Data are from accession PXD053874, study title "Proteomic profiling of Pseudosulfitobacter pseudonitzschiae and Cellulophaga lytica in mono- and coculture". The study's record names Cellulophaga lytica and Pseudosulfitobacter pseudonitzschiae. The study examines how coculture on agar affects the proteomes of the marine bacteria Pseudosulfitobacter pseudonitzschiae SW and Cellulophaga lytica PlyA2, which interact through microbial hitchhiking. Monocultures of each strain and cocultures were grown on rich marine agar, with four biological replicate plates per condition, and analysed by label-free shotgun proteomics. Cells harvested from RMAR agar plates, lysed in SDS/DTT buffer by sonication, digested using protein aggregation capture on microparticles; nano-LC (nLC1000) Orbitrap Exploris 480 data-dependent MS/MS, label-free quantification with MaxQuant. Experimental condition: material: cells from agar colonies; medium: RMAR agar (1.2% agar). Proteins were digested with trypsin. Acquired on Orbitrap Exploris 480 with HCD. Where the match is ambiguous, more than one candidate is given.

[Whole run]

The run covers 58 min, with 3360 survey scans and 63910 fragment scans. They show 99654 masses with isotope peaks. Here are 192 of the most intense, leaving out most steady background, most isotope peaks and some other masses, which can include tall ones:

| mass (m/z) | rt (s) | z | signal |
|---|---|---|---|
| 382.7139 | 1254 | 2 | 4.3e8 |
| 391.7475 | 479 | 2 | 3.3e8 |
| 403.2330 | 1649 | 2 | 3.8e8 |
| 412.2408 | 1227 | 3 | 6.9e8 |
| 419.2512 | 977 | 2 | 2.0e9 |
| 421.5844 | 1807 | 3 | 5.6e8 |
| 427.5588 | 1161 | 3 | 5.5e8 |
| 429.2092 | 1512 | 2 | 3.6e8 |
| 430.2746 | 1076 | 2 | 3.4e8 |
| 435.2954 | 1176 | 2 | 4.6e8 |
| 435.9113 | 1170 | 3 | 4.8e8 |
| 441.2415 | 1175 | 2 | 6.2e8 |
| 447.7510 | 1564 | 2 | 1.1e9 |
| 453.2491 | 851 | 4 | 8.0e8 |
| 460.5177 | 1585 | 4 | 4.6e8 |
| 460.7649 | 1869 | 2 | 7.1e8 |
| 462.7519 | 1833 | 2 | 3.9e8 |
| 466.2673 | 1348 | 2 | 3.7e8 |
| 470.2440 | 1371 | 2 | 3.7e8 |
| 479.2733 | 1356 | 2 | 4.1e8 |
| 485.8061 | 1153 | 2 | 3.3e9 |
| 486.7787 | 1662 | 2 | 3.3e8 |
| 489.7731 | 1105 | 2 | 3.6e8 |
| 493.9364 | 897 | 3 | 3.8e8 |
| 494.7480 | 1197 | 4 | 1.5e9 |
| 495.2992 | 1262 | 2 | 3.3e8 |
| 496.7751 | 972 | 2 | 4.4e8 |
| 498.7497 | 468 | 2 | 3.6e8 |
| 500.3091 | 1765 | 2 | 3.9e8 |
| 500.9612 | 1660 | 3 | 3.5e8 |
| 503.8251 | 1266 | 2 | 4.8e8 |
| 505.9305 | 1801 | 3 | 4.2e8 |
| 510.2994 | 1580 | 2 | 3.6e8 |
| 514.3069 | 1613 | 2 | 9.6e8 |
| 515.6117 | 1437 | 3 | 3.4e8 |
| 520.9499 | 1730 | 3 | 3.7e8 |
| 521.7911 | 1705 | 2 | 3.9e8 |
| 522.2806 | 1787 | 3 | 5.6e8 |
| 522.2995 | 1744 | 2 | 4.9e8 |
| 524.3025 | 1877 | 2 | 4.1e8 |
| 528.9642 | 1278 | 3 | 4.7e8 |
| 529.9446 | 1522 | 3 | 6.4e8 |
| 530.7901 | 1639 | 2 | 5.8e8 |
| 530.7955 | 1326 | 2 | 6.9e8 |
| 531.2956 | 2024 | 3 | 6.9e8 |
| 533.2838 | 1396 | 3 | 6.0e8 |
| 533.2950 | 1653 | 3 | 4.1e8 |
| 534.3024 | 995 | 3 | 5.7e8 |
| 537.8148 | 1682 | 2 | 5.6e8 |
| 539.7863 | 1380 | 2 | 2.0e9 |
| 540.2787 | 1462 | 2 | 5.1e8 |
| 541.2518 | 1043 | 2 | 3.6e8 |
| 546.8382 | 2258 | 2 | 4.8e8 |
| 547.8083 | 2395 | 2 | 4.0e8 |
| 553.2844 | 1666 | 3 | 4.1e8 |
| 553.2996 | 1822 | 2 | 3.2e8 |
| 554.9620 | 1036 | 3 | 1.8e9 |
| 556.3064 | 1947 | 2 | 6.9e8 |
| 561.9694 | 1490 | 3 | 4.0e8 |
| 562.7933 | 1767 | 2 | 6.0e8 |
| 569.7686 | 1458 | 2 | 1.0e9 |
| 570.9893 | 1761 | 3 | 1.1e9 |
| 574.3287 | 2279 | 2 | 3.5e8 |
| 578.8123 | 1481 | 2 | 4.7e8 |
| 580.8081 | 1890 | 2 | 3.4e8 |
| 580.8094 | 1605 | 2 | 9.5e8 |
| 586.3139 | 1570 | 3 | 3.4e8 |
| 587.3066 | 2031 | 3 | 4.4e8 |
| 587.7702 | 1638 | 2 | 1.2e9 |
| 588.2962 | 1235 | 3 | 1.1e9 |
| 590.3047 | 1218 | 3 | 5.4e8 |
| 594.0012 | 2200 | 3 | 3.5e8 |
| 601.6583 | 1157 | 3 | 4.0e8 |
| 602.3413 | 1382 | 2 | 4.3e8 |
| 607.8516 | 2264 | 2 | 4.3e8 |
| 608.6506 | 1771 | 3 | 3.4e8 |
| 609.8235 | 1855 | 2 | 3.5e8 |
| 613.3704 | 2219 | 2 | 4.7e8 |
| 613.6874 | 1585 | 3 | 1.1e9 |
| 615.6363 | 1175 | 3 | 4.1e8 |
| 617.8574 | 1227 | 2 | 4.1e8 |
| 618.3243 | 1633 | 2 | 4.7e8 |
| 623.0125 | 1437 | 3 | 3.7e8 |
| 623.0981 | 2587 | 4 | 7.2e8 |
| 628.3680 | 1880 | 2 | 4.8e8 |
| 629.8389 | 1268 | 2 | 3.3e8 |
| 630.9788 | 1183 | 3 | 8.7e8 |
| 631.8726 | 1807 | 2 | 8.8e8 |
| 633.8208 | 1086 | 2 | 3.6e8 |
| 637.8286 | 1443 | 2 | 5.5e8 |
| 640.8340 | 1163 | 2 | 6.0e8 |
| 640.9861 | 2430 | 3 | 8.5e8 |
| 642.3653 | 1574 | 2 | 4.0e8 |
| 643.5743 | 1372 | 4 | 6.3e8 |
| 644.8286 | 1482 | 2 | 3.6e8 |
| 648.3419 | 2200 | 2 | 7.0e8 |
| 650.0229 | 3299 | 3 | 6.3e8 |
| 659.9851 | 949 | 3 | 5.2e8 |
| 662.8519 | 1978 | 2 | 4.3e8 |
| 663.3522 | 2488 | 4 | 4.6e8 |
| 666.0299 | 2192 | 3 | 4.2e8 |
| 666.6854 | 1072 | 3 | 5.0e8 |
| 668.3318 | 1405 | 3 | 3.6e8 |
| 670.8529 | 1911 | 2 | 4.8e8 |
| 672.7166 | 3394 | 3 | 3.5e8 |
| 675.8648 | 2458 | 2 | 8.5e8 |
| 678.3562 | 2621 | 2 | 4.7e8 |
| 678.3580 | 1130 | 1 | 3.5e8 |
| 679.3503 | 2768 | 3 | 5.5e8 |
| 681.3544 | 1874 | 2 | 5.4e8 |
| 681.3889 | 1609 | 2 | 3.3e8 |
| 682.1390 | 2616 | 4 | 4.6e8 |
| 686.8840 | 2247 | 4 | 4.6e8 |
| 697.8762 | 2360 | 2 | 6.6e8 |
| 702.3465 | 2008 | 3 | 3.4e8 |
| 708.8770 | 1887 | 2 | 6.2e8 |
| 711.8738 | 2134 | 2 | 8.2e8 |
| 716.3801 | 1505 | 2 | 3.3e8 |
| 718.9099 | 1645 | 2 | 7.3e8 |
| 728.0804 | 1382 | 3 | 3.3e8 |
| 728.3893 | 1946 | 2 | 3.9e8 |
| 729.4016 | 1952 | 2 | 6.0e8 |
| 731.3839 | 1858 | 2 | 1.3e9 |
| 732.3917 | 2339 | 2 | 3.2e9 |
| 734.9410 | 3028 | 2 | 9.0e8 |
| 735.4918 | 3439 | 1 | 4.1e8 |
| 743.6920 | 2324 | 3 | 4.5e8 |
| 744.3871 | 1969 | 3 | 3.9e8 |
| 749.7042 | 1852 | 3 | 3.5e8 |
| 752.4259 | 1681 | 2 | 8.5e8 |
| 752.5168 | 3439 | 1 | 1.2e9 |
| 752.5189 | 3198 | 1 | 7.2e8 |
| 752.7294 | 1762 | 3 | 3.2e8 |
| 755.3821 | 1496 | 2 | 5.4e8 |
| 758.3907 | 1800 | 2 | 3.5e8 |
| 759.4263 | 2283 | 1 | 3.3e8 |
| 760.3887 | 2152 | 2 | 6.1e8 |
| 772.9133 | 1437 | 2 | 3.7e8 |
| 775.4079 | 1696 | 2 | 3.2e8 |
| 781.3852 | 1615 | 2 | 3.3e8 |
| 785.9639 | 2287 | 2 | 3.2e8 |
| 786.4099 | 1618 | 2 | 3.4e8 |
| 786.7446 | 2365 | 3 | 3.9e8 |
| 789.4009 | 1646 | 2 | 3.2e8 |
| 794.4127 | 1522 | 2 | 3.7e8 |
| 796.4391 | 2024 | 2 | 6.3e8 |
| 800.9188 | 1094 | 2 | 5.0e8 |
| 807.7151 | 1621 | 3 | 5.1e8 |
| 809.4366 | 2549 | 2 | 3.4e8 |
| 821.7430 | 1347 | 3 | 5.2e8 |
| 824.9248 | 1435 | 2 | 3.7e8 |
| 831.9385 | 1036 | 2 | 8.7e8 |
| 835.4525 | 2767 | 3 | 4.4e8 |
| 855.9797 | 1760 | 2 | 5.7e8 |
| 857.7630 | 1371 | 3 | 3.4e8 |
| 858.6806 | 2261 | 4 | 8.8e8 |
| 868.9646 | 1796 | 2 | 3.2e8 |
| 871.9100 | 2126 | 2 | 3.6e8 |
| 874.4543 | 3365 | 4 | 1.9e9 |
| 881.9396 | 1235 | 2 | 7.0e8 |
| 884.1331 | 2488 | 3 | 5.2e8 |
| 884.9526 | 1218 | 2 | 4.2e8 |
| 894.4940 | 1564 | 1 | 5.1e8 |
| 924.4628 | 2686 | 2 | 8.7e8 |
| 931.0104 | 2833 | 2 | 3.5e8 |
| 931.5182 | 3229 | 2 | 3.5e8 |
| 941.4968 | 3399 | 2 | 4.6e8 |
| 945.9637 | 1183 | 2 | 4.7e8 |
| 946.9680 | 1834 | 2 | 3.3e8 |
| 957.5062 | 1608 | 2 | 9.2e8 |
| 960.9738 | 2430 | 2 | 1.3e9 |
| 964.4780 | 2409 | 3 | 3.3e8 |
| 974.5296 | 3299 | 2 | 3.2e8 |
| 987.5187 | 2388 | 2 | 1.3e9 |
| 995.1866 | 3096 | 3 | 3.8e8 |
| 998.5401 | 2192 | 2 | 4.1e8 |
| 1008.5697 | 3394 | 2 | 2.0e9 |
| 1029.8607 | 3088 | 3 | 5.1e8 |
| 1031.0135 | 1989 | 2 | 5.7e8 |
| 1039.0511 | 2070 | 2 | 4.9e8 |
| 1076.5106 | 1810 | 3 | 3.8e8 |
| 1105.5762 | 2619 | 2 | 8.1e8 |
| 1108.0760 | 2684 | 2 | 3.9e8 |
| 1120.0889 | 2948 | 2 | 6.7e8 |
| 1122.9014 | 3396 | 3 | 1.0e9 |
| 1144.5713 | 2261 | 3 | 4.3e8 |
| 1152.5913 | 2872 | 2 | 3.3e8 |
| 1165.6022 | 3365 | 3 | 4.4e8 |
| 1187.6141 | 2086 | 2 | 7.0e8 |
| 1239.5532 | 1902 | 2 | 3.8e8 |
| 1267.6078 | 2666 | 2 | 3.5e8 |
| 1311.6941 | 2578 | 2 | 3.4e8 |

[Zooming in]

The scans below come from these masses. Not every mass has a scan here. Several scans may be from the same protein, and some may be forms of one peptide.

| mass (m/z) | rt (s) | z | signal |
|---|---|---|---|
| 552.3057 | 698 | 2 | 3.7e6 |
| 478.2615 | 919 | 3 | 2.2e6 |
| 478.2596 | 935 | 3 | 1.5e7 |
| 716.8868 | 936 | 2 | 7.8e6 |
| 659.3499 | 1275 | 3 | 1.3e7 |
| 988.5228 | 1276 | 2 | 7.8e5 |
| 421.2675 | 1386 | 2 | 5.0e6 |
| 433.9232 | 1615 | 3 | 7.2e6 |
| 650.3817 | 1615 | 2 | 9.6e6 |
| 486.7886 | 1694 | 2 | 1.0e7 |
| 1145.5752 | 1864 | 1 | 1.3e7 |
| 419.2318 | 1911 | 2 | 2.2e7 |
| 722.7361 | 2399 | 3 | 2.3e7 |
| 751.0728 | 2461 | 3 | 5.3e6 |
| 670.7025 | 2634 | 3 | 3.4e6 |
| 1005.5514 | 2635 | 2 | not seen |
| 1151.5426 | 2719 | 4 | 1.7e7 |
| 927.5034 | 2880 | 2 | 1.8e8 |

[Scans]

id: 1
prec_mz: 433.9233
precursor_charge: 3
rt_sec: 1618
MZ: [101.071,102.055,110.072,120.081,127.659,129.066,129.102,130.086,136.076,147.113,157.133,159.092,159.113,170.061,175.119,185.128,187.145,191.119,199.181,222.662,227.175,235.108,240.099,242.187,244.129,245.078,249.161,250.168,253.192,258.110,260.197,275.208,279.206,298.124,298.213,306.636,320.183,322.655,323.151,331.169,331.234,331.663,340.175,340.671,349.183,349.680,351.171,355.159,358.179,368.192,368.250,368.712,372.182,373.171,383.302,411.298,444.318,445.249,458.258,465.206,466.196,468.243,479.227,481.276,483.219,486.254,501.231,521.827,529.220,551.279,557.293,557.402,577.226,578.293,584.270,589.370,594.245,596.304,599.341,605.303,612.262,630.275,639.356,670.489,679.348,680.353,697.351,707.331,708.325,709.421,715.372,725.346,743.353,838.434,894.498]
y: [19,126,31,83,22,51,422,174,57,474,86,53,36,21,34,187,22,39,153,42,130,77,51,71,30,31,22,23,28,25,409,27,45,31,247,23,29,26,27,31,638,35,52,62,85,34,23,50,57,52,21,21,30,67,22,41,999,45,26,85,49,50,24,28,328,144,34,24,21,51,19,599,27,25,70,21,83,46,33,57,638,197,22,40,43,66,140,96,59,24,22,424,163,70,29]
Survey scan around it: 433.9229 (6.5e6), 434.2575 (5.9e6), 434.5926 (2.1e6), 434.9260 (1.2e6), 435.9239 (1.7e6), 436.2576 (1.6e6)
Rank 1: EQKDEIIIALK (prob. 0.99)
Peak annotations: 101.07: Q immonium, 102.06: a1, 129.10: y1-H2O, 130.09: y1-NH3, 147.11: y1, 157.13: internal IA-CO, 185.13: internal IA, 199.18: internal II-CO, 222.66: y4(2+), 227.18: internal II, 240.10: b2-H2O, 242.19: y2-H2O, 244.13: internal KD, 245.08: internal DE, 258.11: b2, 260.20: y2, 279.21: y5(2+), 298.21: internal IIA, 306.64: b5-H2O(2+), 331.23: y3, 355.16: internal KDE-H2O, 368.19: b3-H2O, 372.18: b6(2+), 373.17: internal KDE, 411.30: internal IIIA, 444.32: y4, 483.22: b4-H2O, 486.25: internal KDEI, 501.23: b4, 521.83: y9(2+), 557.40: y5, 612.26: b5-H2O, 630.28: b5, 670.49: y6, 725.35: b6-H2O, 743.35: b6, 838.43: b7-H2O

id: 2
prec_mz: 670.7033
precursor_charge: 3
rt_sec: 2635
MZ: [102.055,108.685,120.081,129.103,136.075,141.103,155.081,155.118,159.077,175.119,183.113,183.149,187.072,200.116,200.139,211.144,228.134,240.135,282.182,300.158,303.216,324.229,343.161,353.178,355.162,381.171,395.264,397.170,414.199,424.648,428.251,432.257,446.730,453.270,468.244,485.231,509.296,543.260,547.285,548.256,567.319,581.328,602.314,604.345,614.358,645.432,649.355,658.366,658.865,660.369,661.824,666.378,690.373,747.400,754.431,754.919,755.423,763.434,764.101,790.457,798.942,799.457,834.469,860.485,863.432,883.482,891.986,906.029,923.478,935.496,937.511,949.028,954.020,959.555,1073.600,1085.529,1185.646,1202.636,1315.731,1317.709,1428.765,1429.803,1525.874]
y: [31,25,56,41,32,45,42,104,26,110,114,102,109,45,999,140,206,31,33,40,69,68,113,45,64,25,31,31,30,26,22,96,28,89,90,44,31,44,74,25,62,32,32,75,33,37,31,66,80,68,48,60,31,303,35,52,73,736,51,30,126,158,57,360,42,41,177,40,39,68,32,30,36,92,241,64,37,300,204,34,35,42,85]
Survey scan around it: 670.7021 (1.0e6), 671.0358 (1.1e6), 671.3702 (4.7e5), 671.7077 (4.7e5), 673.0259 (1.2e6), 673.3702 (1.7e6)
Rank 1: NIDAAPLLENVLSLDEKR (prob. 0.99)
Peak annotations: 102.06: E immonium, 159.08: internal DA-CO, 175.12: y1, 183.15: internal PL-CO, 187.07: internal DA, 200.14: a2, 211.14: internal PL, 228.13: b2, 240.14: internal AAP, 282.18: internal APL, 300.16: internal IDA, 303.22: y2, 324.23: internal PLL, 343.16: b3, 355.16: internal DAAP, 395.26: internal APLL, 397.17: b4-NH3, 414.20: b4, 432.26: y3, 453.27: internal PLLE, 485.23: b5, 547.29: y4, 567.32: internal PLLEN, 649.36: y11-H2O(2+), 658.37: y11(2+), 658.87: y11(2+) M+1, 660.37: y5, 747.40: y6, 754.43: y13-H2O(2+), 754.92: y13-NH3(2+), 755.42: y13-NH3(2+) M+1, 763.43: y13(2+), 834.47: y15(2+), 860.49: y7, 883.48: y16-NH3(2+), 891.99: y16(2+), 959.56: y8, 1073.60: y9, 1202.64: y10, 1315.73: y11, 1525.87: y13

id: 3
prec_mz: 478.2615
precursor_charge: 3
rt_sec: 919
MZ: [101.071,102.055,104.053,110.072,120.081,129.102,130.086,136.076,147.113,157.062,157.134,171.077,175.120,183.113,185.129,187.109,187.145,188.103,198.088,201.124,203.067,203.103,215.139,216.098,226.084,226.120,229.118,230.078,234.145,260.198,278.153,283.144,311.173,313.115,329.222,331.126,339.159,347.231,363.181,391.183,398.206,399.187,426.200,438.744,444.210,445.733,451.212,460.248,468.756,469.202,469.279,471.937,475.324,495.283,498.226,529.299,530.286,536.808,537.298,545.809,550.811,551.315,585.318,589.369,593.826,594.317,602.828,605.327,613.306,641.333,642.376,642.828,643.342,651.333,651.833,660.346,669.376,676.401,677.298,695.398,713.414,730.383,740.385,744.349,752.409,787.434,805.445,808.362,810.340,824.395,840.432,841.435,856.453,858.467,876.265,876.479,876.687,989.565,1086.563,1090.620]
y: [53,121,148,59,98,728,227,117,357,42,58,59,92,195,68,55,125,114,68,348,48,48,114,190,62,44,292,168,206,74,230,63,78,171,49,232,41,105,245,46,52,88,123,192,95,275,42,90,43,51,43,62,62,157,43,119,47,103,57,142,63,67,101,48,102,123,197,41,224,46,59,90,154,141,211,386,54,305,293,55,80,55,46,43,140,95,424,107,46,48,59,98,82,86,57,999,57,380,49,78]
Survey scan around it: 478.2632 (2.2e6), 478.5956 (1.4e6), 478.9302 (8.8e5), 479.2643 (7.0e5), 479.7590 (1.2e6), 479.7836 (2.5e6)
Rank 1: LDNTLAESNKLSK (prob. 0.99)
Peak annotations: 102.06: E immonium, 129.10: y1-H2O, 130.09: y1-NH3, 147.11: y1, 157.13: internal LA-CO, 185.13: internal LA, 187.15: internal TL-CO, 188.10: internal NT-CO, 198.09: internal NT-H2O, 201.12: a2, 215.14: internal TL, 216.10: internal NT, 229.12: b2, 230.08: internal DN, 234.15: y2, 313.12: internal DNT-H2O, 329.22: y3-H2O, 331.13: internal DNT, 347.23: y3, 426.20: b4-H2O, 438.74: y8(2+), 444.21: b4, 475.32: y4, 495.28: y9(2+), 536.81: y10-H2O(2+), 537.30: y10-NH3(2+), 545.81: y10(2+), 589.37: y5, 593.83: y11-H2O(2+), 594.32: y11-NH3(2+), 602.83: y11(2+), 651.33: y12-H2O(2+), 651.83: y12-NH3(2+), 660.35: y12(2+), 676.40: y6, 787.43: y7-H2O, 805.45: y7, 858.47: y8-H2O, 876.48: y8, 989.57: y9, 1090.62: y10

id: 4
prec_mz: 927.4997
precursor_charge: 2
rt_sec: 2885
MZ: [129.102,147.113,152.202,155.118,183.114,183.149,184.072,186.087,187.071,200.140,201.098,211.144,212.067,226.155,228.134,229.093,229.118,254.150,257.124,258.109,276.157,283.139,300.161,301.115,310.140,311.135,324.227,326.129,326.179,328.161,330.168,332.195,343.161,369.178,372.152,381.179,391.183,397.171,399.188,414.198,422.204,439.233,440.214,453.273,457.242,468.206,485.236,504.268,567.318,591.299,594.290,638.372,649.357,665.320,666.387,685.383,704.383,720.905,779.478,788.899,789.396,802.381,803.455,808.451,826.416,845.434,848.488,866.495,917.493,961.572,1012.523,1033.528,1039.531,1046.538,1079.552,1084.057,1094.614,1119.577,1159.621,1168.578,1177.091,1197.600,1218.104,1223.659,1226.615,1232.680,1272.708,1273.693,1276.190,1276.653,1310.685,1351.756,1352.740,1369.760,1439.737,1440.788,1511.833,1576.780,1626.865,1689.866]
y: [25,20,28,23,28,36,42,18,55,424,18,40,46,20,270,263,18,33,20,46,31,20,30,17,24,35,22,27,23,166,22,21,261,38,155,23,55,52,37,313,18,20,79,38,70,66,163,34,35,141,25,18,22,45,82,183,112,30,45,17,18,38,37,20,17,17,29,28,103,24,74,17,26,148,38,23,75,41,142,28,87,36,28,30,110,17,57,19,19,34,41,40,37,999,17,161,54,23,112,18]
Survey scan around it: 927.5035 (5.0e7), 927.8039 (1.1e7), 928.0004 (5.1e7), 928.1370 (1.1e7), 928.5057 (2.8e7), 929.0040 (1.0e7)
Compared with scan 2, this peptide measures about 156.10 Da lighter. The peaks in common include that scan's b2, b3, b4 and b5. Moved by the same mass: that scan's y2 to 147.11 (y1 here), y3 to 276.16 (y2 here), y4 to 391.18 (y3 here), y5 to 504.27 (y4 here), y6 to 591.30 (y5 here).
Rank 1: NIDAAPLLENVLSLDEK (prob. 0.99)
Peak annotations: 129.10: y1-H2O, 147.11: y1, 183.15: internal PL-CO, 187.07: internal DA, 200.14: a2, 211.14: internal PL, 228.13: b2, 229.12: internal ID, 258.11: internal DAA, 276.16: y2, 324.23: internal PLL, 343.16: b3, 391.18: y3, 397.17: b4-NH3, 414.20: b4, 453.27: internal PLLE, 457.24: a5, 468.21: b5-NH3, 485.24: b5, 504.27: y4, 567.32: internal PLLEN, 591.30: y5, 666.39: internal PLLENV, 685.38: y12(2+), 704.38: y6, 720.91: y13(2+), 803.46: y7, 808.45: b8, 917.49: y8, 1033.53: b10-H2O, 1046.54: y9, 1159.62: y10, 1272.71: y11, 1351.76: y12-H2O, 1352.74: y12-NH3, 1369.76: y12, 1440.79: y13, 1511.83: y14, 1626.87: y15, 1689.87: b16-H2O

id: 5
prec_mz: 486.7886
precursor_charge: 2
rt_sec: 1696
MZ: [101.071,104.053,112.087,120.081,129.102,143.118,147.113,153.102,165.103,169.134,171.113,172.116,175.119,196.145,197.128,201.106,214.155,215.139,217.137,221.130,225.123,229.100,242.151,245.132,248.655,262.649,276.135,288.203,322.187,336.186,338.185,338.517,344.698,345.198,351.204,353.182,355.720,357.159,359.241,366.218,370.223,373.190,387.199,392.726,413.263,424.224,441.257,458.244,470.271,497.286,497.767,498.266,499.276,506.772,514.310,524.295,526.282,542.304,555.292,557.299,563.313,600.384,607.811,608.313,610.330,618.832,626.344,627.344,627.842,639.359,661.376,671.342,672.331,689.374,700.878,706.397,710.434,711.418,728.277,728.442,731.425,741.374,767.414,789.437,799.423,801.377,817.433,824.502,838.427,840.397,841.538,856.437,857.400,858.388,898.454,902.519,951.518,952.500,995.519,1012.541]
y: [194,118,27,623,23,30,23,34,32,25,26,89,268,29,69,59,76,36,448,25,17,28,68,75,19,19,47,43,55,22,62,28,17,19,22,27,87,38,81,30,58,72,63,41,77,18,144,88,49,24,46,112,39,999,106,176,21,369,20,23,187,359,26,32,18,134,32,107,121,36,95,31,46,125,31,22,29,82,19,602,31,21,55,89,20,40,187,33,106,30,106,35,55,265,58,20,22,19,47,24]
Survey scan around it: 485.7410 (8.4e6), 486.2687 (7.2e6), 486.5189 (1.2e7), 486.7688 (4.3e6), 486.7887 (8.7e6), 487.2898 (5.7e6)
Rank 1: MLQLQAIR (prob. 0.99)
Peak annotations: 101.07: Q immonium, 104.05: M immonium, 112.09: R-NH3 immonium, 175.12: y1, 217.14: a2, 245.13: b2, 288.20: y2, 345.20: a3, 359.24: y3, 373.19: b3, 470.27: y4-NH3, 600.38: y5, 711.42: y6-NH3, 728.44: y6, 824.50: y7-NH3
Probable second peptide in the scan: RVGGATFQIPMQIRPDR (4+), giving 370.22: b4, 387.20: y3, 441.26: b5, 542.30: b6, 689.37: b7, 817.43: b8, 1012.54: y8

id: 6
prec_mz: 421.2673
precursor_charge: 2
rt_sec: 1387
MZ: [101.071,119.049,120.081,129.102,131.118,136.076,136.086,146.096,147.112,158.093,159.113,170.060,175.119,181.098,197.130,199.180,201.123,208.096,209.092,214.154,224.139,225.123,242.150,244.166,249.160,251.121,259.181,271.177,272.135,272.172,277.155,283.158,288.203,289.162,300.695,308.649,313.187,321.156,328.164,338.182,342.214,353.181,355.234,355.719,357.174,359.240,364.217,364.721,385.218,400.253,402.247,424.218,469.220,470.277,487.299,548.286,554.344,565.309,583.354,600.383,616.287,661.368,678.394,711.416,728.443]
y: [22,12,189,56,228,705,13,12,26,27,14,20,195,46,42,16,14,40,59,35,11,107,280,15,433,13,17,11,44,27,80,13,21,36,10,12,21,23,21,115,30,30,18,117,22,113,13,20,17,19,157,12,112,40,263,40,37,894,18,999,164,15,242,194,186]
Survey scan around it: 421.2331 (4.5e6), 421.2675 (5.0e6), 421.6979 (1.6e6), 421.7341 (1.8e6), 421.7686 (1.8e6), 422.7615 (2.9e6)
Compared with scan 5, this peptide measures about 131.04 Da lighter. The peaks in common include scan 5's y1, y2, y3, y5 and y6. Shifted by that mass: that scan's b3 to 242.15 (b2 here).
Rank 1: LQLQAIR (prob. 0.99)
Peak annotations: 101.07: Q immonium, 158.09: y1-NH3, 175.12: y1, 214.15: a2, 224.14: b2-H2O, 225.12: b2-NH3, 242.15: b2, 271.18: y2-NH3, 288.20: y2, 300.70: y5(2+), 313.19: internal LQA, 342.21: y3-NH3, 355.23: b3, 359.24: y3, 364.72: y6(2+), 470.28: y4-NH3, 487.30: y4, 583.35: y5-NH3, 600.38: y5, 711.42: y6-NH3, 728.44: y6

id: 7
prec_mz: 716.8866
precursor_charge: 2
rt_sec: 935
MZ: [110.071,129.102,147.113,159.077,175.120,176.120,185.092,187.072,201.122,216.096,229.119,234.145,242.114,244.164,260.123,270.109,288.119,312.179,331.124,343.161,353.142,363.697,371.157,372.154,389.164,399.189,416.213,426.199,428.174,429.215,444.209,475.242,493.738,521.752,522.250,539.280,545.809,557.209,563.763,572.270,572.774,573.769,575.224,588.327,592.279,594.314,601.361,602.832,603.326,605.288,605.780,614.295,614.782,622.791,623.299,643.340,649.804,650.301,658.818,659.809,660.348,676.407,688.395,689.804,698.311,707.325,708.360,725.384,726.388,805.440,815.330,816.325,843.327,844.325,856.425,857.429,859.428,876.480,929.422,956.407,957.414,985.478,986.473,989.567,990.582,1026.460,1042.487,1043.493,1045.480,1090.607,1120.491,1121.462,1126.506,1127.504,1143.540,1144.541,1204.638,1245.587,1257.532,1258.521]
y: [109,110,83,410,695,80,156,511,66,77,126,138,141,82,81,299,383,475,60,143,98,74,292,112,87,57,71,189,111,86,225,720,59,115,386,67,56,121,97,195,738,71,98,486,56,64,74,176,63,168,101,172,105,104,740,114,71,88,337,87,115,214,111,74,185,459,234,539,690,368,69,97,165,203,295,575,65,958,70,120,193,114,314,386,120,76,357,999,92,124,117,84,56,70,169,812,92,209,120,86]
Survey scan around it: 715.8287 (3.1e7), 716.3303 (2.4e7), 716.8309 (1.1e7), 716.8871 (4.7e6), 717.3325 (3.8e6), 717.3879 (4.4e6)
Same neutral mass as scan 3, at another charge and at about the same time. The peaks in common include scan 3's y6, y7, y8, y9, y10, y10(2+), y11(2+) and y12(2+).
Rank 1: LDNTLAESNKLSK (prob. 0.99)
Peak annotations: 129.10: y1-H2O, 147.11: y1, 201.12: a2, 229.12: b2, 234.15: y2, 343.16: b3, 416.21: a4, 426.20: b4-H2O, 444.21: b4, 539.28: b5-H2O, 545.81: y10(2+), 594.31: y11-NH3(2+), 602.83: y11(2+), 660.35: y12(2+), 676.41: y6, 805.44: y7, 876.48: y8, 989.57: y9, 1090.61: y10, 1204.64: y11
Probable second peptide in the scan: DATTGEMHLYHR (2+), giving 175.12: y1, 187.07: b2, 288.12: b3, 312.18: y2, 389.16: b4, 475.24: y3, 588.33: y4, 725.38: y5, 843.33: b8, 856.43: y6, 1042.49: y8, 1143.54: y9

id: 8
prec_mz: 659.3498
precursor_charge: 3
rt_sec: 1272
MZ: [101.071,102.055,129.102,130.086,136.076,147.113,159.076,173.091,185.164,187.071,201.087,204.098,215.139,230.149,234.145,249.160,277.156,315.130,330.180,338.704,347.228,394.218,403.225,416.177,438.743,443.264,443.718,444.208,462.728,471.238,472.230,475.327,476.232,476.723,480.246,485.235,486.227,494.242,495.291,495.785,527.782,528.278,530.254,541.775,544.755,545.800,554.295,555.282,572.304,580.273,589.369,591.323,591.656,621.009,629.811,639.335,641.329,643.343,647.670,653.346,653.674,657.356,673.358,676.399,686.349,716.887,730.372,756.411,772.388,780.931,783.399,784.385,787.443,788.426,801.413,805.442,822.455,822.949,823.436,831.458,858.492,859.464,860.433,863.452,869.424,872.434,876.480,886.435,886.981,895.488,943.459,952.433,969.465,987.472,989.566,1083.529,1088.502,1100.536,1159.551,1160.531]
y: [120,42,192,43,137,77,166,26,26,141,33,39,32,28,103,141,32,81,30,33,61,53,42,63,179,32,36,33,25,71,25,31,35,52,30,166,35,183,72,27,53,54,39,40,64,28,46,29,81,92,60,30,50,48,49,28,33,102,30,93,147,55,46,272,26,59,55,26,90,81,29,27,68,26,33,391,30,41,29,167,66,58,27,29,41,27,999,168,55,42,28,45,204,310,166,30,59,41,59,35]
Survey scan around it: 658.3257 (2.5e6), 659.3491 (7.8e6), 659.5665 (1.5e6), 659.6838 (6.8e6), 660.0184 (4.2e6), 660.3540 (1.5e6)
Relative to scan 3, the neutral mass is about 543.26 Da heavier. Recurring here: that scan's y4, y5, y6, y7, y8, y8(2+), y9 and y9(2+). Moved by the same mass: scan 3's b2 to 772.39 (b7 here), b4 to 987.47 (b9 here).
Rank 1: DAQTKLDNTLAESNKLSK (prob. 0.99)
Peak annotations: 101.07: Q immonium, 102.06: E immonium, 129.10: y1-H2O, 130.09: y1-NH3, 147.11: y1, 159.08: a2, 173.09: internal AE-CO, 187.07: b2, 201.09: internal AE, 215.14: internal TL, 230.15: internal TK, 234.15: y2, 315.13: b3, 330.18: internal SNK, 338.70: y6(2+), 347.23: y3, 394.22: y7-H2O(2+), 403.23: y7(2+), 416.18: b4, 438.74: y8(2+), 443.26: internal SNKL, 443.72: b8(2+), 444.21: internal LDNT, 475.33: y4, 485.24: b9-H2O(2+), 494.24: b9(2+), 495.29: y9(2+), 541.78: b10-H2O(2+), 589.37: y5, 621.01: y17(3+), 653.35: precursor-H2O(3+), 653.67: precursor-NH3(3+), 657.36: b6, 676.40: y6, 716.89: y13(2+), 772.39: b7, 780.93: y14(2+), 805.44: y7, 822.46: y15-H2O(2+), 822.95: y15-NH3(2+), 831.46: y15(2+), 859.46: y8-NH3, 876.48: y8, 886.44: b8, 886.98: y16-NH3(2+), 895.49: y16(2+), 969.47: b9-H2O, 987.47: b9, 989.57: y9, 1083.53: b10-NH3

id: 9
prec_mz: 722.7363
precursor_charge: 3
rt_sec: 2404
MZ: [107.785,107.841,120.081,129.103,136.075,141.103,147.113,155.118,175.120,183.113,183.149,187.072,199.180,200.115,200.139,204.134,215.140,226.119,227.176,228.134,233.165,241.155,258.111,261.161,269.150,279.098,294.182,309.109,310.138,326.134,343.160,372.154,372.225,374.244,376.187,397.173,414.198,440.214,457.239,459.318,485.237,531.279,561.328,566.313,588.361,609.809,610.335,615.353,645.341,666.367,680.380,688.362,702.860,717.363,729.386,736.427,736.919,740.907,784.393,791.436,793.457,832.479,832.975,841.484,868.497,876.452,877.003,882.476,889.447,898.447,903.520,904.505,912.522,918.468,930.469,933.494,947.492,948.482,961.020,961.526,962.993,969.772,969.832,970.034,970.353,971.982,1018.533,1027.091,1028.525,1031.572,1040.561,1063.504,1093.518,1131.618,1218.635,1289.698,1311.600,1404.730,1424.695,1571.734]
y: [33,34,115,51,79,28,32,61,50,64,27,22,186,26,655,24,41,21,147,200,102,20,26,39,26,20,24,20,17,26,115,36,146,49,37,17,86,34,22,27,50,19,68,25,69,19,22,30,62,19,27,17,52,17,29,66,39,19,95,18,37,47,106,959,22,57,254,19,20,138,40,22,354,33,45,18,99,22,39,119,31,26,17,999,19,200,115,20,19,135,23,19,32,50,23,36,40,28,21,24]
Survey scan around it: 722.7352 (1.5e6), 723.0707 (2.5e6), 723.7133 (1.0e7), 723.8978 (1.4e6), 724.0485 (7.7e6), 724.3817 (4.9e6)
Compared with scan 2, this peptide measures about 156.10 Da heavier. The peaks in common include that scan's b2, b3, b4, b5 and y1. Shifted by that mass, divided by the ion's charge: that scan's y2 to 459.32 (y3 here), y3 to 588.36 (y4 here), y13(2+) to 841.48 (y14(2+) here), y15(2+) to 912.52 (y16(2+) here), y16(2+) to 970.03 (y17(2+) here).
Rank 1: NIDAAPLLENVLSLDEKRR (prob. 0.99)
Peak annotations: 175.12: y1, 187.07: internal DA, 200.14: a2, 228.13: b2, 258.11: internal DAA, 326.13: b3-NH3, 343.16: b3, 397.17: b4-NH3, 414.20: b4, 457.24: a5, 459.32: y3, 485.24: b5, 588.36: y4, 615.35: y10(2+), 791.44: b8-NH3, 832.48: y14-H2O(2+), 832.98: y14-NH3(2+), 841.48: y14(2+), 868.50: y15-NH3(2+), 877.00: y15(2+), 903.52: y16-H2O(2+), 912.52: y16(2+), 961.02: y17-H2O(2+), 961.53: y17-NH3(2+), 970.03: y17(2+)
Probable second peptide in the scan: LLFIDYDGTLAAFKNDPQK (3+), giving 147.11: y1, 227.18: b2, 372.23: y3, 374.24: b3, 729.39: y6, 947.49: y8, 1018.53: y9, 1131.62: y10

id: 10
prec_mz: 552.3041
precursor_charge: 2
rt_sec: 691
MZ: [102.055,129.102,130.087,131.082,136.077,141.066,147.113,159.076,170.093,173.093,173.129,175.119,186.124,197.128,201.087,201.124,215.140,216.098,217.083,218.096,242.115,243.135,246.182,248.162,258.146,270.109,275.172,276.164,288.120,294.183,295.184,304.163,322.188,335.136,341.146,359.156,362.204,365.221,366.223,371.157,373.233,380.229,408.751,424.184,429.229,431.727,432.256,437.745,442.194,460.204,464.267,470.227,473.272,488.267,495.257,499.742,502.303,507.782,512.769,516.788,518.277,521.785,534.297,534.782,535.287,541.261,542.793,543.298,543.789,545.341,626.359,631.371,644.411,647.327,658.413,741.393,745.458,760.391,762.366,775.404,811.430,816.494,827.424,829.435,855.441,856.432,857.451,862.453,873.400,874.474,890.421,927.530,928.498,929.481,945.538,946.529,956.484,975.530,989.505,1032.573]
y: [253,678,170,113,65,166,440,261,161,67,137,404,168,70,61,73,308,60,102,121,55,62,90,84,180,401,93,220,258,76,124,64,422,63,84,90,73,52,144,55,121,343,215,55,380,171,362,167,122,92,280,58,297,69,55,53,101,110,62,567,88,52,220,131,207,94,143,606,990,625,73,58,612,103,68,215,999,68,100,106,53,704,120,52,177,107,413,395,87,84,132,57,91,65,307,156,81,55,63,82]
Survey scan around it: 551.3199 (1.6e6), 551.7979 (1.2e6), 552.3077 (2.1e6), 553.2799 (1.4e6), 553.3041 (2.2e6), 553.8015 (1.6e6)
Rank 1: ASEATVLKER (prob. 0.90)
Peak annotations: 102.06: E immonium, 131.08: a2, 141.07: b2-H2O, 159.08: b2, 173.09: internal AT, 173.13: internal TV-CO, 175.12: y1, 201.09: internal EA, 201.12: internal TV, 217.08: internal SE, 258.15: internal KE, 270.11: b3-H2O, 288.12: b3, 304.16: y2, 341.15: b4-H2O, 359.16: b4, 373.23: y6(2+), 408.75: y7(2+), 432.26: y3, 442.19: b5-H2O, 460.20: b5, 464.27: y8-H2O(2+), 473.27: y8(2+), 507.78: y9-H2O(2+), 516.79: y9(2+), 541.26: b6-H2O, 543.30: precursor-H2O(2+), 543.79: precursor-NH3(2+), 545.34: y4, 644.41: y5, 745.46: y6, 816.49: y7, 927.53: y8-H2O, 945.54: y8, 1032.57: y9

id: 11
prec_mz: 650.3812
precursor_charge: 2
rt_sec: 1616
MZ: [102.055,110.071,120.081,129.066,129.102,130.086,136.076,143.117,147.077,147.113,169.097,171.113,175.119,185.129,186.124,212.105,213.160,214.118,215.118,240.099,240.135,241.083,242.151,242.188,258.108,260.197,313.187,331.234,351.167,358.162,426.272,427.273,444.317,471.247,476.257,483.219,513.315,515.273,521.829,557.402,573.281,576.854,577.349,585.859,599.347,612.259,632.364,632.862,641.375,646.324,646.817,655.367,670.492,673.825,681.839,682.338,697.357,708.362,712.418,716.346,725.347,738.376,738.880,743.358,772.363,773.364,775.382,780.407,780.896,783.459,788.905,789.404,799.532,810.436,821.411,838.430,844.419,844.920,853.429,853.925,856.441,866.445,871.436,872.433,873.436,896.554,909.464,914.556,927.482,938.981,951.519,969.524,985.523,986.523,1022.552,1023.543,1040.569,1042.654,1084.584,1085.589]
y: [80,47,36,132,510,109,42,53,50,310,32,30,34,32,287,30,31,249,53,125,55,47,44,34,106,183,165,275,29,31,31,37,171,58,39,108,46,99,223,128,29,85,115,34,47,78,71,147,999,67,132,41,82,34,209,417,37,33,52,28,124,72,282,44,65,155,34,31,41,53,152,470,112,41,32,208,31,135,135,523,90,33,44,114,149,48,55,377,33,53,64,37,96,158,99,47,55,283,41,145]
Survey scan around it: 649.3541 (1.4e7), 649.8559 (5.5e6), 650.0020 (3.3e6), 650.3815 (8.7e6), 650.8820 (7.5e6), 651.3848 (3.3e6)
The same neutral mass as scan 1, at another charge and at about the same time. Shared peaks include scan 1's b6, y1, y2, y3, y4, y5, y6 and y9(2+).
Rank 1: EQKDEIIIALK (prob. 0.99)
Peak annotations: 102.06: a1, 129.10: y1-H2O, 130.09: y1-NH3, 147.11: y1, 185.13: internal IA, 240.10: b2-H2O, 241.08: b2-NH3, 242.19: y2-H2O, 258.11: b2, 260.20: y2, 331.23: y3, 358.16: internal DEI, 444.32: y4, 471.25: internal DEII, 476.26: b8-H2O(2+), 483.22: b4-H2O, 513.32: y9-NH3(2+), 521.83: y9(2+), 557.40: y5, 576.85: y10-H2O(2+), 577.35: y10-NH3(2+), 585.86: y10(2+), 612.26: b5-H2O, 641.38: precursor-H2O(2+), 670.49: y6, 725.35: b6-H2O, 743.36: b6, 799.53: y7, 838.43: b7-H2O, 856.44: b7, 896.55: y8-H2O, 914.56: y8, 951.52: b8-H2O, 969.52: b8, 1022.55: b9-H2O, 1023.54: b9-NH3, 1040.57: b9, 1042.65: y9
Probable second peptide in the scan: NVVLVGGYNAYK (2+), giving 214.12: b2, 313.19: b3, 426.27: b4, 772.36: y7, 871.44: y8

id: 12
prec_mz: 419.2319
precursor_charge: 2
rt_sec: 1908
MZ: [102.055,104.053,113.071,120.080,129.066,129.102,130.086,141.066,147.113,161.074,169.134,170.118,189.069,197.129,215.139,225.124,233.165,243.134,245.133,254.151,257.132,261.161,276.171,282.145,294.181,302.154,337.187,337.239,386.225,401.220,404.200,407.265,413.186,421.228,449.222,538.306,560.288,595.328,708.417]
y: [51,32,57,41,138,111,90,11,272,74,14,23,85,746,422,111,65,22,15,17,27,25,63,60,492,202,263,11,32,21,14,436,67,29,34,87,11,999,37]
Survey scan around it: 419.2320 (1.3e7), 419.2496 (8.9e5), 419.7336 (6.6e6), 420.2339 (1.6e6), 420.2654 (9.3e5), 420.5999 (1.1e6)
Rank 1: EIGMLFK (prob. 0.99)
Peak annotations: 102.06: a1, 104.05: M immonium, 120.08: F immonium, 129.10: y1-H2O, 130.09: y1-NH3, 147.11: y1, 161.07: internal GM-CO, 189.07: internal GM, 215.14: a2, 225.12: b2-H2O, 233.17: internal LF-CO, 243.13: b2, 245.13: internal ML, 261.16: internal LF, 276.17: y2-H2O, 282.15: b3-H2O, 294.18: y2, 302.15: internal IGM, 407.27: y3, 413.19: b4-H2O, 449.22: internal GMLF, 538.31: y4, 595.33: y5, 708.42: y6

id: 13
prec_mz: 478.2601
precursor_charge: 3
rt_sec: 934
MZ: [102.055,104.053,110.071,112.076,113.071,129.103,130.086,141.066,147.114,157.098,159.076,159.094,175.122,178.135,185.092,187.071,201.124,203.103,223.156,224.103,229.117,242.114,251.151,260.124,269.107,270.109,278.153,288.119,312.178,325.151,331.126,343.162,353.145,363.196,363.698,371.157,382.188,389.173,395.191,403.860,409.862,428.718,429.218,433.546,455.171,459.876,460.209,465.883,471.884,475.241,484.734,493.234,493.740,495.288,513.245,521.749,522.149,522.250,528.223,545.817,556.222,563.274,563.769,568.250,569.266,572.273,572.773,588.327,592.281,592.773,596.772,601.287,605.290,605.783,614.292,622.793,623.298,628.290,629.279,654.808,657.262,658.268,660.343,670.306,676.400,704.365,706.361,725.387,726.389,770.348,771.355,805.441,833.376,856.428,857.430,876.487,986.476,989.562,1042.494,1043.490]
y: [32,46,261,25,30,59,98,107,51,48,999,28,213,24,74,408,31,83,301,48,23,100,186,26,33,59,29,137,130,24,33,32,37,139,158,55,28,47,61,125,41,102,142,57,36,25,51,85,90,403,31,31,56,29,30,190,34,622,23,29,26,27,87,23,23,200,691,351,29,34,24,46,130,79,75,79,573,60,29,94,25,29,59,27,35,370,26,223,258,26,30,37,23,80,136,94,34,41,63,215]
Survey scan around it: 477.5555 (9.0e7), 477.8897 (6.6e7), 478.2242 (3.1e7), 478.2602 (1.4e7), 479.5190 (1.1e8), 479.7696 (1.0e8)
The same neutral mass as scan 7, in a different charge state and at about the same time. Shared peaks include that scan's b3, y1, y6, y7, y8, y9, y10(2+) and y12(2+).
Rank 1: LDNTLAESNKLSK (prob. 0.90)
Peak annotations: 102.06: E immonium, 129.10: y1-H2O, 130.09: y1-NH3, 147.11: y1, 201.12: a2, 229.12: b2, 325.15: b3-H2O, 343.16: b3, 495.29: y9(2+), 545.82: y10(2+), 660.34: y12(2+), 676.40: y6, 805.44: y7, 876.49: y8, 989.56: y9
Probable second peptide in the scan: DATTGEMHLYHR (3+), giving 187.07: b2, 288.12: b3, 312.18: y2, 475.24: y3, 588.33: y4, 725.39: y5, 856.43: y6, 1042.49: y8

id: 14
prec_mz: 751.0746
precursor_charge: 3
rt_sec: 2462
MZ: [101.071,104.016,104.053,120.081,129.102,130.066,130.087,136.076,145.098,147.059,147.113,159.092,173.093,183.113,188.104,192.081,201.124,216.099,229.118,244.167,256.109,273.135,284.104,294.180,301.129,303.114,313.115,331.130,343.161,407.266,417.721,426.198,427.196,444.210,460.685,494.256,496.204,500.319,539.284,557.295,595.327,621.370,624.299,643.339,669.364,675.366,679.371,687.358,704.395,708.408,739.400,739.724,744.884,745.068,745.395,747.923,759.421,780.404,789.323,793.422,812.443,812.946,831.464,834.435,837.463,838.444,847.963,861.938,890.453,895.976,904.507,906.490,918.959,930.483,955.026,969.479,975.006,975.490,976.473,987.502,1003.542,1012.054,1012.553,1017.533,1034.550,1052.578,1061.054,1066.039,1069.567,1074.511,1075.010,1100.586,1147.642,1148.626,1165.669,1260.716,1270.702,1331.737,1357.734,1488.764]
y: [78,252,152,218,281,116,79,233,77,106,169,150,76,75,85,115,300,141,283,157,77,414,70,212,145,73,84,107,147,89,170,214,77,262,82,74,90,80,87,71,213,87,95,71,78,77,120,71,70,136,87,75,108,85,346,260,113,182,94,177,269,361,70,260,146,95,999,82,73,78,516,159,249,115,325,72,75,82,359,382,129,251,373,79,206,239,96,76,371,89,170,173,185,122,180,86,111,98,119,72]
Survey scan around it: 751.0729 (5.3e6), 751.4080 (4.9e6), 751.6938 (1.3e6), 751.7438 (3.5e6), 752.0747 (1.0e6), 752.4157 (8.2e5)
Relative to scan 3, this peptide measures about 818.44 Da heavier. Shared peaks include scan 3's b2, b4 and y1. Moved by the same mass, divided by the ion's charge: scan 3's y2 to 1052.58 (y9 here), y3 to 1165.67 (y10 here), y8(2+) to 847.96 (y15(2+) here), y9(2+) to 904.51 (y16(2+) here), y10(2+) to 955.03 (y17(2+) here).
Rank 1: LDNTLAESNKLSKEIGMLFK (prob. 0.99)
Peak annotations: 104.05: M immonium, 120.08: F immonium, 129.10: y1-H2O, 130.09: y1-NH3, 147.11: y1, 188.10: internal NT-CO, 201.12: a2, 216.10: internal NT, 229.12: b2, 294.18: y2, 343.16: b3, 407.27: y3, 426.20: b4-H2O, 444.21: b4, 539.28: b5-H2O, 557.30: b5, 595.33: y5, 708.41: y6, 739.40: y13-NH3(2+), 745.07: precursor-H2O(3+), 745.40: precursor-NH3(3+), 747.92: y13(2+), 812.44: y14(2+), 812.95: y14(2+) M+1, 837.46: y7, 847.96: y15(2+), 904.51: y16(2+), 955.03: y17(2+), 1003.54: y18-NH3(2+), 1012.05: y18(2+), 1012.55: y18(2+) M+1, 1052.58: y9, 1061.05: y19-NH3(2+), 1069.57: y19(2+), 1147.64: y10-H2O, 1148.63: y10-NH3, 1165.67: y10
Probable second peptide in the scan: NWDGGYAMSGLLGHGDSFVLR (3+), giving 301.13: b2, 621.37: y5, 793.42: y7, 930.48: y8, 987.50: y9, 1100.59: y10, 1488.76: y14

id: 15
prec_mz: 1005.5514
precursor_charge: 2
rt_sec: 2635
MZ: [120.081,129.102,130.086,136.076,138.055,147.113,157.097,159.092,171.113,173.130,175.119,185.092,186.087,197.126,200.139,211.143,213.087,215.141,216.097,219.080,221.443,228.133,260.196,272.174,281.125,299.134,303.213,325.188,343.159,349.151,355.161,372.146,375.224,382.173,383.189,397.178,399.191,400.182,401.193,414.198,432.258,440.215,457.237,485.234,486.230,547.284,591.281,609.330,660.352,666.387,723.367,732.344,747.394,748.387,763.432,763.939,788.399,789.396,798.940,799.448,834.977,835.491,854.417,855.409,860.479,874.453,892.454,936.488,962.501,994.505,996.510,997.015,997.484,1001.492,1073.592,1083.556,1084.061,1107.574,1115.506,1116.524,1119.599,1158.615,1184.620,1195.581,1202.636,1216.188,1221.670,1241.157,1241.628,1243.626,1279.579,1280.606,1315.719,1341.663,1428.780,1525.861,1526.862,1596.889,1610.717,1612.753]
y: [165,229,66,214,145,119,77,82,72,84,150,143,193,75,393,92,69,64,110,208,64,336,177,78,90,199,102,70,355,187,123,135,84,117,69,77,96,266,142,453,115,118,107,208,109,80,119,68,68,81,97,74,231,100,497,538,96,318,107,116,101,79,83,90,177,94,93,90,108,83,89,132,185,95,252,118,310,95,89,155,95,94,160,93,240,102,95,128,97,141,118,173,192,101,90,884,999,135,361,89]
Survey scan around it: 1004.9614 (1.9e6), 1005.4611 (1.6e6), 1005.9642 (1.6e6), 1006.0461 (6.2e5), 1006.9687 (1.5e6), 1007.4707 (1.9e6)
Same neutral mass as scan 2, at another charge and at about the same time. Recurring here: that scan's y4, y6, y7, y9, y10, y11, y13 and y13(2+).
Rank 1: NIDAAPLLENVLSLDEKR (prob. 0.99)
Peak annotations: 175.12: y1, 200.14: a2, 228.13: b2, 303.21: y2, 343.16: b3, 355.16: internal DAAP, 414.20: b4, 432.26: y3, 457.24: a5, 485.23: b5, 547.28: y4, 747.39: y6, 763.43: y13(2+), 763.94: y13(2+) M+1, 798.94: y14(2+), 799.45: y14(2+) M+1, 860.48: y7, 1073.59: y9, 1184.62: y10-H2O, 1202.64: y10, 1315.72: y11, 1525.86: y13, 1526.86: y13 M+1, 1596.89: y14

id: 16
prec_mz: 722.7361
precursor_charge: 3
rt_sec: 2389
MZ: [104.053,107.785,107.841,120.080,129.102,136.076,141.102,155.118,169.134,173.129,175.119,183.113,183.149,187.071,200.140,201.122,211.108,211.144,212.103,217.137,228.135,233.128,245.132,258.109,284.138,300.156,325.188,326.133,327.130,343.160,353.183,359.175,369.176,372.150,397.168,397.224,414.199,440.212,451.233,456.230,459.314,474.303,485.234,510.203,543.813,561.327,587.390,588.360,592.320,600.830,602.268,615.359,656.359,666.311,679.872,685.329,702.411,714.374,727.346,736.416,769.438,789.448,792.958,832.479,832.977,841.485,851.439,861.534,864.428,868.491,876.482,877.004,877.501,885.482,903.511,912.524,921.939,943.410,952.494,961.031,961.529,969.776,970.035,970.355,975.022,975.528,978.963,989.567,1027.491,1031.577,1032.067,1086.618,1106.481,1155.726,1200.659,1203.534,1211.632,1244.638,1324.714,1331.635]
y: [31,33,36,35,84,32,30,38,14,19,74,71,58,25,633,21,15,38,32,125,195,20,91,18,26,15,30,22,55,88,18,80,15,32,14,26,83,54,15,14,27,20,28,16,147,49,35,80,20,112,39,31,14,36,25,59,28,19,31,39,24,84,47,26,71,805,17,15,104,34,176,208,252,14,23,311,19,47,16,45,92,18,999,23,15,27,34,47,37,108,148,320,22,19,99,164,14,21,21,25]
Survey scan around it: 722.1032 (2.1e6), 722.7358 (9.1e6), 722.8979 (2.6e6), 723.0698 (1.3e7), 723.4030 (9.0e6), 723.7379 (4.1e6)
The same precursor as scan 9 and at about the same time. Recurring here: scan 9's y1, y3, y4, y10(2+), y14(2+), y15(2+), y16(2+) and y17(2+).
Rank 1: NIDAAPLLENVLSLDEKRR (prob. 0.99)
Peak annotations: 173.13: internal LS-CO, 175.12: y1, 183.11: internal LS-H2O, 183.15: internal PL-CO, 187.07: internal DA, 200.14: a2, 201.12: internal LS, 211.11: b2-NH3, 211.14: internal PL, 228.14: b2, 258.11: internal DAA, 300.16: internal IDA, 326.13: b3-NH3, 343.16: b3, 397.17: b4-NH3, 414.20: b4, 459.31: y3, 485.23: b5, 588.36: y4, 615.36: y10(2+), 679.87: y11(2+), 736.42: y12(2+), 792.96: y13(2+), 832.48: y14-H2O(2+), 832.98: y14-NH3(2+), 841.49: y14(2+), 868.49: y15-NH3(2+), 877.00: y15(2+), 877.50: y15(2+) M+1, 903.51: y7, 912.52: y16(2+), 961.03: y17-H2O(2+), 961.53: y17-NH3(2+), 970.04: y17(2+)

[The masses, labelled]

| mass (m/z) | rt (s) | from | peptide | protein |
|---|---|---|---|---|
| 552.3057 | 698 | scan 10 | ASEATVLKER | Serine--tRNA ligase (F0RBG9) |
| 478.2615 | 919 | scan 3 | LDNTLAESNKLSK | Serine--tRNA ligase (F0RBG9) |
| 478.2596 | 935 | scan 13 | LDNTLAESNKLSK | Serine--tRNA ligase (F0RBG9) |
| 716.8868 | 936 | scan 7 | LDNTLAESNKLSK | Serine--tRNA ligase (F0RBG9) |
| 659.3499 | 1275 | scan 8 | DAQTKLDNTLAESNKLSK | Serine--tRNA ligase (F0RBG9) |
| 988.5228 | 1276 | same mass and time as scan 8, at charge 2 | DAQTKLDNTLAESNKLSK | Serine--tRNA ligase (F0RBG9) |
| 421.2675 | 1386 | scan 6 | LQLQAIR | Serine--tRNA ligase (F0RBG9) |
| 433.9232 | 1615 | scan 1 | EQKDEIIIALK | Serine--tRNA ligase (F0RBG9) |
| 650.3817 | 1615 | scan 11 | EQKDEIIIALK | Serine--tRNA ligase (F0RBG9) |
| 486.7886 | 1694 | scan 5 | MLQLQAIR | Serine--tRNA ligase (F0RBG9) |
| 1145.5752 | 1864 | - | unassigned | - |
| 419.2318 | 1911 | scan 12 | EIGMLFK | Serine--tRNA ligase (F0RBG9) |
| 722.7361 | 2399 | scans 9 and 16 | NIDAAPLLENVLSLDEKRR | Serine--tRNA ligase (F0RBG9) |
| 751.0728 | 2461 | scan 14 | LDNTLAESNKLSKEIGMLFK | Serine--tRNA ligase (F0RBG9) |
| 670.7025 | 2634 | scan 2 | NIDAAPLLENVLSLDEKR | Serine--tRNA ligase (F0RBG9) |
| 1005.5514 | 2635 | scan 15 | NIDAAPLLENVLSLDEKR | Serine--tRNA ligase (F0RBG9) |
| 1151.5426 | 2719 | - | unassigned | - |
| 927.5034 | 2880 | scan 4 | NIDAAPLLENVLSLDEK | Serine--tRNA ligase (F0RBG9) |

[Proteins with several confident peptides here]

- Scans 1, 2, 3, 4, 5, 6, 7, 8, 9, 10, 11, 12, 13, 14, 15 and 16: 11 peptides of Serine--tRNA ligase (Celly_1767, F0RBG9). These scans cover residues 1-19, 22-65 and 69-78 of its 423 residues.